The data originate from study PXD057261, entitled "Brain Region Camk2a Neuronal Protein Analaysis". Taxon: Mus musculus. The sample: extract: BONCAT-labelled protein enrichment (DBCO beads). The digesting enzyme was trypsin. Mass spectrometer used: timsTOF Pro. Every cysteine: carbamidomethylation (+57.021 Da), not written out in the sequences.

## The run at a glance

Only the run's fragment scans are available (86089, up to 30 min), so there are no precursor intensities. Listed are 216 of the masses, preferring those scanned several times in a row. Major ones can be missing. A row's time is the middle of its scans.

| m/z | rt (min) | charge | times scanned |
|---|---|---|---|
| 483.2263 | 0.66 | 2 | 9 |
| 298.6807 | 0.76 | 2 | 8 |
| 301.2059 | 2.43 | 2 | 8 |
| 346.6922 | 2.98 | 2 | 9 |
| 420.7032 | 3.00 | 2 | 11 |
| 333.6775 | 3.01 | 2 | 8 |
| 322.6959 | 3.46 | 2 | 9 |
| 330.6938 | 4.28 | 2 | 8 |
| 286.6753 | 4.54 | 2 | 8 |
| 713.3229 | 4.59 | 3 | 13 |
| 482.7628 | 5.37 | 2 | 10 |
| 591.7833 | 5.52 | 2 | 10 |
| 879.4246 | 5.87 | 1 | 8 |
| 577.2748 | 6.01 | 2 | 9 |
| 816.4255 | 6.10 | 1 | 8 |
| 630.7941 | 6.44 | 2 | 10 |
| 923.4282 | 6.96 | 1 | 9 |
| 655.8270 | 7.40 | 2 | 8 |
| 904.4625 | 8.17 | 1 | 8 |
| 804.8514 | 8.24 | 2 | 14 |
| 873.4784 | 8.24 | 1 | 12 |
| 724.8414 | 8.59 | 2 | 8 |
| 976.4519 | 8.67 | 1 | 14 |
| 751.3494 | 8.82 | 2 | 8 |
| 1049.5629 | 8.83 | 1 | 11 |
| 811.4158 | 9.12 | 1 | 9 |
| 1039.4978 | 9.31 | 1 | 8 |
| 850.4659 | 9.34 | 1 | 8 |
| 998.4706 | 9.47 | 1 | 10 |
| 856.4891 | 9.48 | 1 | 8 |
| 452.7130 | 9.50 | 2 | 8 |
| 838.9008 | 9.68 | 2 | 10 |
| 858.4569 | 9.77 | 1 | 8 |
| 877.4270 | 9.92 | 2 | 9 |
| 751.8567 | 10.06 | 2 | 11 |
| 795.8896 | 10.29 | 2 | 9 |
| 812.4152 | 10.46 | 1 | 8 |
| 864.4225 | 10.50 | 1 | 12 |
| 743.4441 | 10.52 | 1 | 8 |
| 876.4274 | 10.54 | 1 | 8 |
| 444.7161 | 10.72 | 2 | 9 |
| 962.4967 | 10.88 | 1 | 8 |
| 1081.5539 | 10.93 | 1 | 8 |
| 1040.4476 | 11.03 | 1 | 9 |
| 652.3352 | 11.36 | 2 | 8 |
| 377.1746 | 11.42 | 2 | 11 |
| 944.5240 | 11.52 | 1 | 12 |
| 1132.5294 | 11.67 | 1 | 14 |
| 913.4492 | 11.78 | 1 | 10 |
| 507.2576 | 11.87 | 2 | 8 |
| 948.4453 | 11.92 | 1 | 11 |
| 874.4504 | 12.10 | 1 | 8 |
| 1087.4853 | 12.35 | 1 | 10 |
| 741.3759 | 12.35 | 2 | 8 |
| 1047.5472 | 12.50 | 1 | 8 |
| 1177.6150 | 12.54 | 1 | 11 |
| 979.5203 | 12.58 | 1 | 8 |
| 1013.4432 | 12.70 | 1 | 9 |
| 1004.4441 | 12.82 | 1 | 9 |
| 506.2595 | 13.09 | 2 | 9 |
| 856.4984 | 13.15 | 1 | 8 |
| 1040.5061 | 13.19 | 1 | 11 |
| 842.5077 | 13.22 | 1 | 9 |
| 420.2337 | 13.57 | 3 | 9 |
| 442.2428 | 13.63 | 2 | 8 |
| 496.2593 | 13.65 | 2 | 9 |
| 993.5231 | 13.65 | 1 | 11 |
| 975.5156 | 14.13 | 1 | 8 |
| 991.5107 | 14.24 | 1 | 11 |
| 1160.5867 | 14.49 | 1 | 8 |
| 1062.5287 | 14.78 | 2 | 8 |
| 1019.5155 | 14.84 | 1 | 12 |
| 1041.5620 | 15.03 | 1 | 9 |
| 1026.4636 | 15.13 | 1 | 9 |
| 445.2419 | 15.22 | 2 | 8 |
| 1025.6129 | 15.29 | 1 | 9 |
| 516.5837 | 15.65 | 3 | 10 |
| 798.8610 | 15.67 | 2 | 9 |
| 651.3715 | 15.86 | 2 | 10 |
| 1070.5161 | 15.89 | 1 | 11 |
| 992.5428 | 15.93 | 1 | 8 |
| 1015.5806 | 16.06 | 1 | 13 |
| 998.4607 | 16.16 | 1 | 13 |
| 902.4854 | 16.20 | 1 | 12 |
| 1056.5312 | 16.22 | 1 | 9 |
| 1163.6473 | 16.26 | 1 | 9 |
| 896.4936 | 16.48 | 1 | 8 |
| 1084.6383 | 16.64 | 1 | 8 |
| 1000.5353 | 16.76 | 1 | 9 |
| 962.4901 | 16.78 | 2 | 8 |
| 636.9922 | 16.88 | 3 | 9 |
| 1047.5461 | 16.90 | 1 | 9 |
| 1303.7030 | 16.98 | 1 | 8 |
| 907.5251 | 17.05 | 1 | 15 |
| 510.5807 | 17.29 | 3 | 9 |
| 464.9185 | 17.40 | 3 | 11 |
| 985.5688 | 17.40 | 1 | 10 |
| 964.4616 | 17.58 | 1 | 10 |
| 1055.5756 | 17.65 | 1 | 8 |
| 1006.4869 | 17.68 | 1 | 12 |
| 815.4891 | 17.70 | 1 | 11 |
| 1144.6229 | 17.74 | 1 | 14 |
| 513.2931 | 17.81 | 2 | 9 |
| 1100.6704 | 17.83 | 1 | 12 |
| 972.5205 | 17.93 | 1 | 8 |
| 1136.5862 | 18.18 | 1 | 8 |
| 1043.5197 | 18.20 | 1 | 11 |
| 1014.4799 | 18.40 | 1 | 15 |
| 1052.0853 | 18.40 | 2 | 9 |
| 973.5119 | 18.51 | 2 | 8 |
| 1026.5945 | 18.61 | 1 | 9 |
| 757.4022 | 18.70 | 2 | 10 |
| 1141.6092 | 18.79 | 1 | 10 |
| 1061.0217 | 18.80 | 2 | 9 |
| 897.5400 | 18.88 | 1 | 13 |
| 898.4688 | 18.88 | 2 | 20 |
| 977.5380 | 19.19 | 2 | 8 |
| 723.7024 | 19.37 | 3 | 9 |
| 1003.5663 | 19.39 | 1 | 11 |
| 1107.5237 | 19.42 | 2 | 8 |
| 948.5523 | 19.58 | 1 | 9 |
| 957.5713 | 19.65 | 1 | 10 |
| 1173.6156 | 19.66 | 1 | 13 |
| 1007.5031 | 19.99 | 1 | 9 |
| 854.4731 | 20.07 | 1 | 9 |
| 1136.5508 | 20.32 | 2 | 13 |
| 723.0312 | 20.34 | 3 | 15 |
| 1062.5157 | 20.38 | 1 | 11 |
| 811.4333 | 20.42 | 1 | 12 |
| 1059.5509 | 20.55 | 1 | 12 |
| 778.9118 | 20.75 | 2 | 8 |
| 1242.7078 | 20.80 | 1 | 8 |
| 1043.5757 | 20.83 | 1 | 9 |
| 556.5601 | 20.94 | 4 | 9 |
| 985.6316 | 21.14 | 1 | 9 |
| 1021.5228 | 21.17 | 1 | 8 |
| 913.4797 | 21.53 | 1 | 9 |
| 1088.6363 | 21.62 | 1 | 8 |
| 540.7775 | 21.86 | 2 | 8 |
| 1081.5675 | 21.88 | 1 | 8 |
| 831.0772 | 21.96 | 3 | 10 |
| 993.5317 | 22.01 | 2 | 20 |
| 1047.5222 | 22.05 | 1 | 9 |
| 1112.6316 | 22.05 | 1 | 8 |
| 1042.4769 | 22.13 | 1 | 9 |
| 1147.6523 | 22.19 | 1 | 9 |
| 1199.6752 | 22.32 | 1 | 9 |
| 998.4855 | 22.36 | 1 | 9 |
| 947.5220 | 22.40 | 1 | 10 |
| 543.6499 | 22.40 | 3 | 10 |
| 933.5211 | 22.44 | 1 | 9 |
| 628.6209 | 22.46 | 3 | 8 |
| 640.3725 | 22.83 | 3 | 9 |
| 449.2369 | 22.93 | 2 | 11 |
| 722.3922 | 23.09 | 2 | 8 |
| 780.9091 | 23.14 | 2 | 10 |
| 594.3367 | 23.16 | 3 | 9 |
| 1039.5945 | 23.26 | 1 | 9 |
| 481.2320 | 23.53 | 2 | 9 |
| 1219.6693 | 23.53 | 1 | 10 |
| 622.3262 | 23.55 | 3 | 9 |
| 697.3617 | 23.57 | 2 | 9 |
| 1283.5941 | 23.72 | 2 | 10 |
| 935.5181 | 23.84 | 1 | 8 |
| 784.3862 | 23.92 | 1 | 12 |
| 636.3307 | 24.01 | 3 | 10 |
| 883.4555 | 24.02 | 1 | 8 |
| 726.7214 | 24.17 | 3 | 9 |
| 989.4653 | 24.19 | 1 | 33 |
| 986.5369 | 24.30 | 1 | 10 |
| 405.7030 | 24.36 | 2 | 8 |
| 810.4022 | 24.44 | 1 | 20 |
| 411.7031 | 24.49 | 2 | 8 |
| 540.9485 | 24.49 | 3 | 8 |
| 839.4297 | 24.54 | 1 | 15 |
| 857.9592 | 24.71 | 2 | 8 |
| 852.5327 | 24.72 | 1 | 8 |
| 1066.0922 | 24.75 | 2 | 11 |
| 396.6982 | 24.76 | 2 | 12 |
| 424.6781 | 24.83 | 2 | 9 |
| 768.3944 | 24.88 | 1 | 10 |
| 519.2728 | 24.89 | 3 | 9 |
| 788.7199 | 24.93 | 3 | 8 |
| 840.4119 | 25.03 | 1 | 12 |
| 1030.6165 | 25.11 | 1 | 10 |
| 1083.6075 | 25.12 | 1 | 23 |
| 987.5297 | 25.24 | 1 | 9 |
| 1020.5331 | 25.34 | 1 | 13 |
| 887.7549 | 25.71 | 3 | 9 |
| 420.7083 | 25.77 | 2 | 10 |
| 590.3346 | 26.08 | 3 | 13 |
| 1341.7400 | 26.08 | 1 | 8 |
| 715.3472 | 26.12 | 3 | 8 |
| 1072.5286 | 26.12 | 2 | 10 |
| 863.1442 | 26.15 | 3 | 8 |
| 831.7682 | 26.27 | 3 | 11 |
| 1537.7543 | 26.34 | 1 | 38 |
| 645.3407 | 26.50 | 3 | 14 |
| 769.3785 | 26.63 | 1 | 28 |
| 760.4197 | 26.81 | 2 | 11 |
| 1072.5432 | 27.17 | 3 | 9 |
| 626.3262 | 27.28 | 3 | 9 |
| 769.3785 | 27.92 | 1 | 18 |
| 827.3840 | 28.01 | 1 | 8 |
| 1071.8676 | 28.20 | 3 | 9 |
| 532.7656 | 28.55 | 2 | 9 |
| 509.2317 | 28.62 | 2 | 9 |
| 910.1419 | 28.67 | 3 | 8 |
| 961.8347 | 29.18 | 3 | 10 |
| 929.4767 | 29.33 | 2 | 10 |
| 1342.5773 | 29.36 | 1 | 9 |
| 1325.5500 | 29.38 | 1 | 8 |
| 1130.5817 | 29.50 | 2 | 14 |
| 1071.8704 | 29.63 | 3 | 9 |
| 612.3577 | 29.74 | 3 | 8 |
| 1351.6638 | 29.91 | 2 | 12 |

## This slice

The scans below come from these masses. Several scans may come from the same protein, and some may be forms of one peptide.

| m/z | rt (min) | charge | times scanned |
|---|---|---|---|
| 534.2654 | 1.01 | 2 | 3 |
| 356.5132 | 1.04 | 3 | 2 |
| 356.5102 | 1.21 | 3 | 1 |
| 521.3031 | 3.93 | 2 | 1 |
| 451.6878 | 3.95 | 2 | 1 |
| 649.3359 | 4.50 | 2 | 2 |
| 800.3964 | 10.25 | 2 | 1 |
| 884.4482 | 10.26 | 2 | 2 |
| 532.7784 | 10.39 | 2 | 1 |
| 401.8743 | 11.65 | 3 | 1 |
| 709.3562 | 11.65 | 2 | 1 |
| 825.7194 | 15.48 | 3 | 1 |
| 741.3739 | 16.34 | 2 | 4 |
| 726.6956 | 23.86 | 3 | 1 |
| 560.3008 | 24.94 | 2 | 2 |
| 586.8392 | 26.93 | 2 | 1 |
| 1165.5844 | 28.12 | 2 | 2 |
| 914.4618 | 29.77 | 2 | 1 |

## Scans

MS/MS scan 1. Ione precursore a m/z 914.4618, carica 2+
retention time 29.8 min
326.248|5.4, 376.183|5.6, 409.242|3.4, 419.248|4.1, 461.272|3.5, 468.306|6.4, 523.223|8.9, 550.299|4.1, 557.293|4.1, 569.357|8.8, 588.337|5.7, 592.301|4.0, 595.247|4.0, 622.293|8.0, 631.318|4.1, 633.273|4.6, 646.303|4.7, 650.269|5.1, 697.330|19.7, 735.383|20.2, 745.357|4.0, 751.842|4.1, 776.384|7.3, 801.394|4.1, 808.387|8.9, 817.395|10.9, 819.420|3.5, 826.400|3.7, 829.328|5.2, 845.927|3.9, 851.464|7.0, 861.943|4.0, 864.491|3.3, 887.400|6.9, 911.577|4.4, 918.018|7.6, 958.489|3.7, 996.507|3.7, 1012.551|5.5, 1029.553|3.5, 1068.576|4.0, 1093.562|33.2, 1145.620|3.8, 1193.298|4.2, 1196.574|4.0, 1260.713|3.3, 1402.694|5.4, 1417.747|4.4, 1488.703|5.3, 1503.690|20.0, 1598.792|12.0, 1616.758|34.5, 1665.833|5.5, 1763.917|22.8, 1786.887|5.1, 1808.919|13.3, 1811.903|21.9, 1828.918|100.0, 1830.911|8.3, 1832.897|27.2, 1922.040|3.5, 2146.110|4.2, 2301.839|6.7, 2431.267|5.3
What each peak is: 326.248 b3, 550.299 y5, 588.337 b5, 697.330 y6, 735.383 b6, 751.842 y12^2, 776.384 y13-CH4SO^2, 808.387 y13^2, 996.507 y8, 1029.553 y9-CH4SO, 1093.562 y9
Possible peptides: {"IVIFDM(ox)PWIM(ox)NAAFK": "99%"}

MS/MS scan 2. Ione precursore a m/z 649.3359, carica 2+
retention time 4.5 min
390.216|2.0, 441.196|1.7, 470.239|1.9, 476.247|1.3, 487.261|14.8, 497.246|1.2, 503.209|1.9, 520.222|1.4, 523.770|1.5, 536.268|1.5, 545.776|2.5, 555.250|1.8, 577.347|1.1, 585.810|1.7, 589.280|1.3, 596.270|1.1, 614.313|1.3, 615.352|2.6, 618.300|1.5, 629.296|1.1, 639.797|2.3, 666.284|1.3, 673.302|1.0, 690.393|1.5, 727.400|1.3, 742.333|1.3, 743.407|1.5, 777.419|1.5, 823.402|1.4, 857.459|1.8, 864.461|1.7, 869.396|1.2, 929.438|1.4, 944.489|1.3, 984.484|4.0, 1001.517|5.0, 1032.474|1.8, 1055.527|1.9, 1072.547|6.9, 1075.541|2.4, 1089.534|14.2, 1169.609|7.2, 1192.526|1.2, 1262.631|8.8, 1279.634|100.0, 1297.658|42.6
What each peak is: 390.216 y3, 470.239 y4-NH3, 487.261 y4, 555.250 b6, 615.352 y5, 666.284 b7-NH3, 743.407 y6, 857.459 y7, 944.489 y8, 984.484 y9-NH3, 1001.517 y9, 1055.527 y10-NH3, 1072.547 y10, 1169.609 y11, 1297.658 precursor
Possible peptides: {"QPAGSNQKPQSR": "99%"}

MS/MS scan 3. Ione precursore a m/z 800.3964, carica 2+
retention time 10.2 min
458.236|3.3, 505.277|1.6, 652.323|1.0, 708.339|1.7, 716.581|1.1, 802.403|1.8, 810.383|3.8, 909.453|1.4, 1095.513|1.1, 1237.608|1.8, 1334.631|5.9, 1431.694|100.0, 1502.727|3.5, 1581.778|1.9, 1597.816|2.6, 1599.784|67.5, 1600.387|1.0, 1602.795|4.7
What each peak is: 458.236 y4, 505.277 b6, 652.323 y6, 810.383 y8, 909.453 y9, 1095.513 y11, 1237.608 y13, 1334.631 y14, 1431.694 y15, 1502.727 y16, 1599.784 precursor
Possible peptides: {"PAPPAAGEVTGGHPGER": "99%"}

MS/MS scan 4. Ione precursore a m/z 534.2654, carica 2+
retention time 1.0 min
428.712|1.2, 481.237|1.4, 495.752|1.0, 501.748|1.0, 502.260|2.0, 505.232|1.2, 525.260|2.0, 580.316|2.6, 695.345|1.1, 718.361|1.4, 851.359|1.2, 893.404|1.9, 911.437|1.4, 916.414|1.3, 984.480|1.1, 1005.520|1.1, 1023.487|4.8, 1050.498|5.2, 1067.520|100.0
What each peak is: 525.260 precursor-H2O^2, 580.316 y4, 695.345 y5, 893.404 b7, 1067.520 precursor
Possible peptides: {"TDRDKYNR": "90%"}

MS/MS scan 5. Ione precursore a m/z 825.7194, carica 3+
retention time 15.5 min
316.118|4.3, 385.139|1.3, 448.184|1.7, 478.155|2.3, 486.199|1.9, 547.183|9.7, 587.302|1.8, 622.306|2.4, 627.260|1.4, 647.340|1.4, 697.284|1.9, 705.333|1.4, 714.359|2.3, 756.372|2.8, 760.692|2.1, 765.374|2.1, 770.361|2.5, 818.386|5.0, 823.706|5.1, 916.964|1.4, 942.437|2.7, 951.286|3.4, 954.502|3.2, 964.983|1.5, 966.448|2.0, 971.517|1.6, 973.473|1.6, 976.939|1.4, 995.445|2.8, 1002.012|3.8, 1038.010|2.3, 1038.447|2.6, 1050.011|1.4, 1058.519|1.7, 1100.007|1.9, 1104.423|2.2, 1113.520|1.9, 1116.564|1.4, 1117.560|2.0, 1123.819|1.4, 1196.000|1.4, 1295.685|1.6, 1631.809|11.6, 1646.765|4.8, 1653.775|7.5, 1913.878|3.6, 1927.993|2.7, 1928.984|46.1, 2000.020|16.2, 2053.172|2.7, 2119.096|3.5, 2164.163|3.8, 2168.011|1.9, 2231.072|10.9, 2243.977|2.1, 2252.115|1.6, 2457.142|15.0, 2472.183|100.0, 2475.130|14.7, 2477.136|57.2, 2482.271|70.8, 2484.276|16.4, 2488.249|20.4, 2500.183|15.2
What each peak is: 316.118 b3, 547.183 b5, 964.983 y17^2, 1631.809 y14, 1913.878 b18-NH3, 1928.984 y17, 2000.020 y18, 2231.072 y20
Possible peptides: {"DEACAPTVGALRPCATYPQQNR": "60%"}

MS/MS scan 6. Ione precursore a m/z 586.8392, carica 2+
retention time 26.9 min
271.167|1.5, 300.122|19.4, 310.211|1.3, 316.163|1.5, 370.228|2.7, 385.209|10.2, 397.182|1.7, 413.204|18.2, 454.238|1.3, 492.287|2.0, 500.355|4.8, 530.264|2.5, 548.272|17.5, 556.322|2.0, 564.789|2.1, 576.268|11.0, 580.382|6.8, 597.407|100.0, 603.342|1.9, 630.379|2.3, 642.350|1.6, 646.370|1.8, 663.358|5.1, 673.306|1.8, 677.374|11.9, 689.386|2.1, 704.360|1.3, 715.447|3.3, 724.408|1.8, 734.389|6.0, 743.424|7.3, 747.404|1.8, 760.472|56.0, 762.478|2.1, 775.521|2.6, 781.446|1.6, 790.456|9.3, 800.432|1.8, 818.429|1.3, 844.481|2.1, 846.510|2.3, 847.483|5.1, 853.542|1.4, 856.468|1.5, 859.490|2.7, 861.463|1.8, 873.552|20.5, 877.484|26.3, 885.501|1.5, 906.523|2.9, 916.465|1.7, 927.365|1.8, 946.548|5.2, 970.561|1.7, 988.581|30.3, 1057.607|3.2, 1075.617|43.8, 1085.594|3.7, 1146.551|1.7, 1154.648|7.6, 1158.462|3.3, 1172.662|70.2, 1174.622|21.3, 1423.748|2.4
What each peak is: 300.122 b3, 310.211 int(PLV), 385.209 a4, 413.204 b4, 500.355 y4, 548.272 a5, 576.268 b5, 580.382 y5-NH3, 597.407 y5, 760.472 y6, 873.552 y7, 970.561 y8-H2O, 988.581 y8, 1057.607 y9-H2O, 1075.617 y9, 1172.662 precursor
Possible peptides: {"PSDLYPLVLR": "99%"}

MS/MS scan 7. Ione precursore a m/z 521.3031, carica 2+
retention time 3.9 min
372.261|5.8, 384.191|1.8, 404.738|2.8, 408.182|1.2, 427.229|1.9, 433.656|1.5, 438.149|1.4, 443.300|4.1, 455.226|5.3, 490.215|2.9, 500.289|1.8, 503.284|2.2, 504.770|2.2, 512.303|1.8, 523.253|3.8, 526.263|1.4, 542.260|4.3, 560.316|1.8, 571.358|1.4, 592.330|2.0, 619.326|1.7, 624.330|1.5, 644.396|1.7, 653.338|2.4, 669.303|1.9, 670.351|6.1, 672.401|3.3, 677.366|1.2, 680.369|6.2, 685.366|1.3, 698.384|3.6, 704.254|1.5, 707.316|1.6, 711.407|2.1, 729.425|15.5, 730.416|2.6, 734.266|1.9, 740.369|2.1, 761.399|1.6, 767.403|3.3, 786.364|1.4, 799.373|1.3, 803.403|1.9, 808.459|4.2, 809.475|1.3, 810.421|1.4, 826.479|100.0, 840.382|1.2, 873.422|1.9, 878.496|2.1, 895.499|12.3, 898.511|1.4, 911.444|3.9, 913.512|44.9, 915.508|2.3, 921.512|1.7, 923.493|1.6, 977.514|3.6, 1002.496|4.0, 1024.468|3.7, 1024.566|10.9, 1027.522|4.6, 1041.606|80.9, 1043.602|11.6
What each peak is: 372.261 y3, 384.191 int(PGTQ), 404.738 y8-H2O^2, 443.300 y4, 455.226 int(PGTQA), 512.303 precursor-H2O^2, 571.358 y5, 670.351 b7, 672.401 y6, 711.407 y7-H2O, 729.425 y7, 767.403 b8, 808.459 y8-H2O, 826.479 y8, 895.499 b9, 913.512 y9, 1041.606 precursor
Possible peptides: {"KSPGTQAPKK": "99%"}

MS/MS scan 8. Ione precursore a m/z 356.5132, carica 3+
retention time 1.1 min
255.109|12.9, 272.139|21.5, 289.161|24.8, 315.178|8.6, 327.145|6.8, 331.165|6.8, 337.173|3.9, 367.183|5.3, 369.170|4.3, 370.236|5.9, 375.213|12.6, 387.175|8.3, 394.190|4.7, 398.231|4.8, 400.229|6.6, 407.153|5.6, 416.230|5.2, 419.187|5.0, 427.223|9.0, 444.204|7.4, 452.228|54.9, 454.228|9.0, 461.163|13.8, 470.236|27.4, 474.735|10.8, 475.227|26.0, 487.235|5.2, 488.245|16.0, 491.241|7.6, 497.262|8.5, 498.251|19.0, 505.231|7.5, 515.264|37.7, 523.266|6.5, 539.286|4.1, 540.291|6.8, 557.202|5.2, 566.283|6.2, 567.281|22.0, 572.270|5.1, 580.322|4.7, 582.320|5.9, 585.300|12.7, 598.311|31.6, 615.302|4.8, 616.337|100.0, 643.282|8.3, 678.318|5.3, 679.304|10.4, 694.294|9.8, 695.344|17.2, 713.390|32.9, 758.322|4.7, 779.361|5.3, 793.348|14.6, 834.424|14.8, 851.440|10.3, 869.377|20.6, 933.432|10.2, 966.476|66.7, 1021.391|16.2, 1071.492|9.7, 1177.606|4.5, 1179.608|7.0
What each peak is: 272.139 y2-NH3, 289.161 y2, 400.229 int(RDK), 452.228 y3, 474.735 y7-H2O^2, 475.227 y7-NH3^2, 580.322 y4, 678.318 y5-NH3, 695.344 y5, 779.361 b6, 834.424 y6-NH3, 851.440 y6, 966.476 y7
Possible peptides: {"TDRDKYNR": "99%"}

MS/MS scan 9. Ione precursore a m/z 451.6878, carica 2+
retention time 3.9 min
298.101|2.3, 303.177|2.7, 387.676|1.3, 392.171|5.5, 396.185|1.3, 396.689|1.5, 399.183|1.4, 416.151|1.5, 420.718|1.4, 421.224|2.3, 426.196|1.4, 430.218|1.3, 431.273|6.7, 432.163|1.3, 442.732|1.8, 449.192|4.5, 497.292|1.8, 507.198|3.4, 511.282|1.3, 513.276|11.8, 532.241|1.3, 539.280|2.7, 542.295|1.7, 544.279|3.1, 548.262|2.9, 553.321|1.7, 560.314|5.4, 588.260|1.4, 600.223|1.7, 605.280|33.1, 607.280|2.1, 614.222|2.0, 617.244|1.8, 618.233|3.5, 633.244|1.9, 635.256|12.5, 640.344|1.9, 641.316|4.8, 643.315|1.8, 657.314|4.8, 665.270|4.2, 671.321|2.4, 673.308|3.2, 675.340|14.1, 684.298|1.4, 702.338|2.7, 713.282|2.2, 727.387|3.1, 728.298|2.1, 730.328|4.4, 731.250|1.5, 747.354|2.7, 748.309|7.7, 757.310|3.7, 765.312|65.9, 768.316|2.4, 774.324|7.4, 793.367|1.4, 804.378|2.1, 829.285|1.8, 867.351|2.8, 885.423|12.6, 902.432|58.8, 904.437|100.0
What each peak is: 298.101 b2, 432.163 y3-NH3, 449.192 y3, 548.262 y4, 588.260 y5-NH3, 605.280 y5, 614.222 b5, 765.312 y6
Possible peptides: {"HCGVCNR": "99%"}

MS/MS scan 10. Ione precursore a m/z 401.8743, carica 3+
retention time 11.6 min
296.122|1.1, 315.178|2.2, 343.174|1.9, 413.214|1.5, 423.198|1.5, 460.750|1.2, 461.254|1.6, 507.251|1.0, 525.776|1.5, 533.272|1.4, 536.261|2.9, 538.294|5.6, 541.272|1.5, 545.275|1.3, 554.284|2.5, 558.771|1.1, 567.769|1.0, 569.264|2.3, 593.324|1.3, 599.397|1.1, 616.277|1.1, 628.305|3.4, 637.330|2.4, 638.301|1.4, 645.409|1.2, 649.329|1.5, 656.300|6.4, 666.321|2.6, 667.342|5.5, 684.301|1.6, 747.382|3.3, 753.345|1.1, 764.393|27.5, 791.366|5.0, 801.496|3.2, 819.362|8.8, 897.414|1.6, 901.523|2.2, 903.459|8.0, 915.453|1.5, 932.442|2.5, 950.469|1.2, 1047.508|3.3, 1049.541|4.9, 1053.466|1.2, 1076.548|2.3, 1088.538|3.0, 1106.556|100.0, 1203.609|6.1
What each peak is: 343.174 int(GER), 423.198 b4-NH3, 460.750 y7^2, 538.294 y4, 545.275 y9-NH3^2, 649.329 y5-H2O, 666.321 b6, 667.342 y5, 753.345 b7, 764.393 y6, 903.459 y7-NH3, 1049.541 y8, 1088.538 y9-H2O, 1106.556 y9, 1203.609 precursor
Possible peptides: {"PGERPESYLR": "99%"}

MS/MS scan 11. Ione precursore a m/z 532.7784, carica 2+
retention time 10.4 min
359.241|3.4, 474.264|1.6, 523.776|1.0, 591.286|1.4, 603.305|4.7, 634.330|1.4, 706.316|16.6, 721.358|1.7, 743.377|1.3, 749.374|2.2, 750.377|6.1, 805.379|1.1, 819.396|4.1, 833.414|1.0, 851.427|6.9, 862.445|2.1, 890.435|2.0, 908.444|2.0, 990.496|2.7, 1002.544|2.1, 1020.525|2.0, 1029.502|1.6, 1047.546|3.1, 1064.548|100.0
What each peak is: 359.241 y3, 474.264 y4, 523.776 precursor-H2O^2, 591.286 b5, 603.305 y5, 706.316 b6, 750.377 y6, 819.396 b7, 833.414 y7-H2O, 851.427 y7, 862.445 a8, 890.435 b8, 990.496 y8-NH3, 1064.548 precursor
Possible peptides: {"GRTFEDIAR": "99%"}

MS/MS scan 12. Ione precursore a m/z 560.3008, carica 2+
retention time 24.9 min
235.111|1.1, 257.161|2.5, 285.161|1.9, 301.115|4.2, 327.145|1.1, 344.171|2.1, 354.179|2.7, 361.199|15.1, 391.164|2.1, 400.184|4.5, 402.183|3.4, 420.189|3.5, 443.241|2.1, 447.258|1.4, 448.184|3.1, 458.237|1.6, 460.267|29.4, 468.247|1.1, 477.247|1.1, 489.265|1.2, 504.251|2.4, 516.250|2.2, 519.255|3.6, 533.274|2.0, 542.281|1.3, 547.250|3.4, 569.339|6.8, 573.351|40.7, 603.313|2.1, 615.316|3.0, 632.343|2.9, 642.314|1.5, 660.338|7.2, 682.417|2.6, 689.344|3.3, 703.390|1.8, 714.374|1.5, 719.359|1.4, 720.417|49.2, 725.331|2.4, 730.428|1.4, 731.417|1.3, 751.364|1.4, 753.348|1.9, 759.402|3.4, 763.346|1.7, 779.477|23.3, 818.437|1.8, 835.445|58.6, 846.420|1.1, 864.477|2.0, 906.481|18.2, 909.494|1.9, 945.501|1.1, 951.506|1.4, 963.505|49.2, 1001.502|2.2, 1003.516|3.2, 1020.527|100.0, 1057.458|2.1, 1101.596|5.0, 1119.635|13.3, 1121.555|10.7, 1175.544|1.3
What each peak is: 257.161 a4, 285.161 b4, 301.115 int(GGAD), 344.171 y2-NH3, 361.199 y2, 391.164 int(GADF), 400.184 b5, 443.241 y3-NH3, 460.267 y3, 519.255 a6, 547.250 b6, 573.351 y4, 632.343 a7, 642.314 b7-H2O, 660.338 b7, 703.390 y5-NH3, 720.417 y5, 759.402 b8, 835.445 y6, 906.481 y7, 963.505 y8, 1003.516 y9-NH3, 1020.527 y9
Possible peptides: {"VGGADFLVWR": "99%"}

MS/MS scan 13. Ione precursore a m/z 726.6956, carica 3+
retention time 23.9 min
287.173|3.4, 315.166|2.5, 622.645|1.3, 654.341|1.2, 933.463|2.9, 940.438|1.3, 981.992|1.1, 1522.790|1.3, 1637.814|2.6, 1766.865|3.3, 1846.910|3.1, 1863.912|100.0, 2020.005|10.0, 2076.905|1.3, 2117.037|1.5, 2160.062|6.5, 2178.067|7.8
What each peak is: 287.173 a4, 315.166 b4, 940.438 y8, 981.992 y18^2, 1522.790 y14, 1637.814 y15, 1766.865 y16, 1863.912 y17, 2020.005 y19, 2178.067 precursor
Possible peptides: {"GTGVPEDGGLIKNPFDETFGK": "90%"}

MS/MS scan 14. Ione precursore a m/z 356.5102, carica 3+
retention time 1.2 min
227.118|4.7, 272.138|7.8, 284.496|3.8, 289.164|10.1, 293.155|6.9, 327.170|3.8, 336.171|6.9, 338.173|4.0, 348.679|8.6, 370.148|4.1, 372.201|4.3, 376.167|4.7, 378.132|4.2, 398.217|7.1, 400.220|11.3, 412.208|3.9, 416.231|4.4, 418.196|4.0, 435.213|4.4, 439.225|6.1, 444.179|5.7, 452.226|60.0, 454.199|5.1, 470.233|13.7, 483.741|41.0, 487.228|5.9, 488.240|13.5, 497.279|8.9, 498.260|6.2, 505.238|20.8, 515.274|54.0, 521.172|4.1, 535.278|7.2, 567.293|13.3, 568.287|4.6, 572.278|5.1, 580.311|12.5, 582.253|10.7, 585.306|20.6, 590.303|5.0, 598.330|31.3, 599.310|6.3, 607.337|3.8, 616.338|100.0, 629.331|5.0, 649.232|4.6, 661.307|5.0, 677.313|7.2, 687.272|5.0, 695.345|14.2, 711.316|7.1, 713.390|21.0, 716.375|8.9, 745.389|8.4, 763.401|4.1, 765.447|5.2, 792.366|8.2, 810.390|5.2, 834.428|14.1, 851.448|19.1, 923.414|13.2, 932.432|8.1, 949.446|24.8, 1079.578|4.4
The same precursor as scan 8 and at about the same time. Recurring here: that scan's y2, y3, y4, y5 and y6.
What each peak is: 272.138 y2-NH3, 289.164 y2, 452.226 y3, 483.741 y7^2, 580.311 y4, 695.345 y5, 834.428 y6-NH3, 851.448 y6, 949.446 y7-NH3
Possible peptides: {"TDRDKYNR": "99%"}

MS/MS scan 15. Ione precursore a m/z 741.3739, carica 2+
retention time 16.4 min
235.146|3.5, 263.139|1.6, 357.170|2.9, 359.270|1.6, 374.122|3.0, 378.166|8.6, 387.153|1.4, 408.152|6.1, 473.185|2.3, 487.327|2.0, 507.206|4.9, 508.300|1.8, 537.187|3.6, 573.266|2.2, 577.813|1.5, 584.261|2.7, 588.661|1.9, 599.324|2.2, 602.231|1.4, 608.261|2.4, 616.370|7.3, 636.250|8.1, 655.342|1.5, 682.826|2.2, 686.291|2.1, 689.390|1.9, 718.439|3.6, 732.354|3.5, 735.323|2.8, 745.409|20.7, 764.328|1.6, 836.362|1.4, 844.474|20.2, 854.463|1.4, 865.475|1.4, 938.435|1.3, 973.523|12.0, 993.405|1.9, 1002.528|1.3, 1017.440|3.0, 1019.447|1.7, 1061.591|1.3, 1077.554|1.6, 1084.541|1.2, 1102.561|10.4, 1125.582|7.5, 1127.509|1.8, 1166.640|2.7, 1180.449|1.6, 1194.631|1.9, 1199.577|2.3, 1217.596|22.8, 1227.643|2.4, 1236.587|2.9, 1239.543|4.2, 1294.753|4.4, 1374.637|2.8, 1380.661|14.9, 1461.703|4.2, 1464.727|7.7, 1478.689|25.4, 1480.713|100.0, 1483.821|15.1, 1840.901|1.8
What each peak is: 357.170 b3, 508.300 y4, 718.439 y6, 764.328 b6, 865.475 y7, 1061.591 y9-CH4SO, 1125.582 y9
Possible peptides: {"DLQPYM(ox)PLPHVR": "90%"}
Probably mixed in: VYDEEVEEQVLK, charge 2, m/z 740.37; its peaks: 263.139 b2, 378.166 b3, 487.327 y4, 507.206 b4, 616.370 y5, 636.250 b5, 735.323 b6, 745.409 y6, 844.474 y7, 973.523 y8, 993.405 b8, 1102.561 y9, 1217.596 y10, 1380.661 y11

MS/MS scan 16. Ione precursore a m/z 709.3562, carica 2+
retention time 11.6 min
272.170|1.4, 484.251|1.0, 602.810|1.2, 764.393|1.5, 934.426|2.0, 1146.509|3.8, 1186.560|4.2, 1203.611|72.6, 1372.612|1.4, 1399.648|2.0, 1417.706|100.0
What each peak is: 764.393 y6, 1203.611 y10, 1417.706 precursor
Possible peptides: {"VDPGERPESYLR": "60%"}

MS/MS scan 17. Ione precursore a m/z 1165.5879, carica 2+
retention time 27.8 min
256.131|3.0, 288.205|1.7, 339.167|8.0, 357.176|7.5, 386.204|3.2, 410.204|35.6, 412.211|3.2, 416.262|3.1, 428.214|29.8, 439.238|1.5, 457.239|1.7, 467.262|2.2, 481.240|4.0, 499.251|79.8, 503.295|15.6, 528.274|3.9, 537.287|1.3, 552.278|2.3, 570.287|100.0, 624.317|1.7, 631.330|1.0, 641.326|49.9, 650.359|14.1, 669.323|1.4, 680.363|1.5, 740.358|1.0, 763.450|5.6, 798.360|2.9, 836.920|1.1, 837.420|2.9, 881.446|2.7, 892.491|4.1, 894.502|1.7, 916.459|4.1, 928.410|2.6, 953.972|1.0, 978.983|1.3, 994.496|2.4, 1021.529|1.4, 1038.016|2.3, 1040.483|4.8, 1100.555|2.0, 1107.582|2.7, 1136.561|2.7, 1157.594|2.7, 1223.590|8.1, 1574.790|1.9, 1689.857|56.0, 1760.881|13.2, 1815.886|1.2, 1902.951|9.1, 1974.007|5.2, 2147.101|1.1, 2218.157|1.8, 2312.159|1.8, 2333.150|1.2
What each peak is: 256.131 b3, 288.205 y2, 339.167 b4-H2O, 357.176 b4, 410.204 b5-H2O, 416.262 y3, 428.214 b5, 457.239 int(QQLS), 467.262 int(PQQL), 481.240 b6-H2O, 499.251 b6, 503.295 y4, 552.278 b7-H2O, 570.287 b7, 641.326 b8, 650.359 y5, 669.323 int(PQQLSD), 763.450 y6, 836.920 y14-NH3^2, 892.491 y7, 916.459 y16^2, 978.983 y18-NH3^2, 994.496 b11, 1021.529 y8, 1038.016 y19^2, 1100.555 y21-NH3^2, 1107.582 b12, 1136.561 y9, 1223.590 y10, 1574.790 y13-H2O, 1689.857 y14, 1760.881 y15, 1902.951 y17, 1974.007 y18
Possible peptides: {"(ac)-AAATAAAAPQQLSDEELFSQLR": "99%"}

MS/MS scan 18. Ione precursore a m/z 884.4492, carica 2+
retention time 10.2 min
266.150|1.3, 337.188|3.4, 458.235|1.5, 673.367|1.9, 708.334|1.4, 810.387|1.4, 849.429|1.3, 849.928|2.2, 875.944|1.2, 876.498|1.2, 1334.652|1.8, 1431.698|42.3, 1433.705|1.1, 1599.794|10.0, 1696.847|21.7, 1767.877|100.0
Compared with scan 3, this peptide measures about 168.11 Da heavier. The peaks in common include scan 3's y4, y8, y14 and y15. Shifted by that mass: scan 3's b6 to 673.367 (b8 here).
What each peak is: 266.150 b3, 337.188 b4, 458.235 y4, 673.367 b8, 810.387 y8, 1334.652 y14, 1431.698 y15, 1599.794 y17, 1696.847 y18, 1767.877 precursor
Possible peptides: {"APPAPPAAGEVTGGHPGER": "90%"}

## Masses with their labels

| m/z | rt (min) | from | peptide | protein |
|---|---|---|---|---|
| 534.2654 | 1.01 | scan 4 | TDRDKYNR | Ube2d3 (or a close relative) |
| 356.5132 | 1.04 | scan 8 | TDRDKYNR | Ube2d3 (or a close relative) |
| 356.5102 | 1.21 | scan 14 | TDRDKYNR | Ube2d3 (or a close relative) |
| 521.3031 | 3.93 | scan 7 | KSPGTQAPKK | Nolc1 |
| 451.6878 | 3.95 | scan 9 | HCGVCNR | Zdhhc17 |
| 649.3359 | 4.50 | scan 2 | QPAGSNQKPQSR | Nolc1 |
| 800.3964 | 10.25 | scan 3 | PAPPAAGEVTGGHPGER | Lemd3 |
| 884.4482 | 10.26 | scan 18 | APPAPPAAGEVTGGHPGER | Lemd3 |
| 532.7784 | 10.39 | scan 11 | GRTFEDIAR | Slc2a3 |
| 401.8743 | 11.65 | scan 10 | PGERPESYLR | Slc39a6 |
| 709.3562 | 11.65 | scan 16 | VDPGERPESYLR (uncertain) | Slc39a6, if the peptide is right |
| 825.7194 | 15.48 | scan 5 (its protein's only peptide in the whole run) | DEACAPTVGALRPCATYPQQNR (uncertain) | Otud7a, if the peptide is right (rests on one peptide) |
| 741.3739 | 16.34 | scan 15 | DLQPYM(ox)PLPHVR | Lemd3 |
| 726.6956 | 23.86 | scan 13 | GTGVPEDGGLIKNPFDETFGK | Lemd3 |
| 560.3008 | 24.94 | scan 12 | VGGADFLVWR | Lemd3 |
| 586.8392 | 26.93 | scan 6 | PSDLYPLVLR | Nolc1 |
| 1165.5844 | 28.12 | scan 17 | (ac)-AAATAAAAPQQLSDEELFSQLR | Lemd3 |
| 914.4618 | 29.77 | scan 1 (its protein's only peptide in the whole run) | IVIFDM(ox)PWIM(ox)NAAFK | Mospd2 (rests on one peptide) |

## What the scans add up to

- Scans 2, 6 and 7: 3 peptides of Nucleolar and coiled-body phosphoprotein 1 (Nolc1, E9Q5C9). These scans cover residues 11-20, 311-320 and 414-425 of its 702 residues.
- Scans 3, 12, 13, 15, 17 and 18: 6 peptides of Inner nuclear membrane protein Man1 (Lemd3, Q9WU40). These scans cover residues 2-23, 172-190, 508-528, 699-710 and 747-756 of its 921 residues.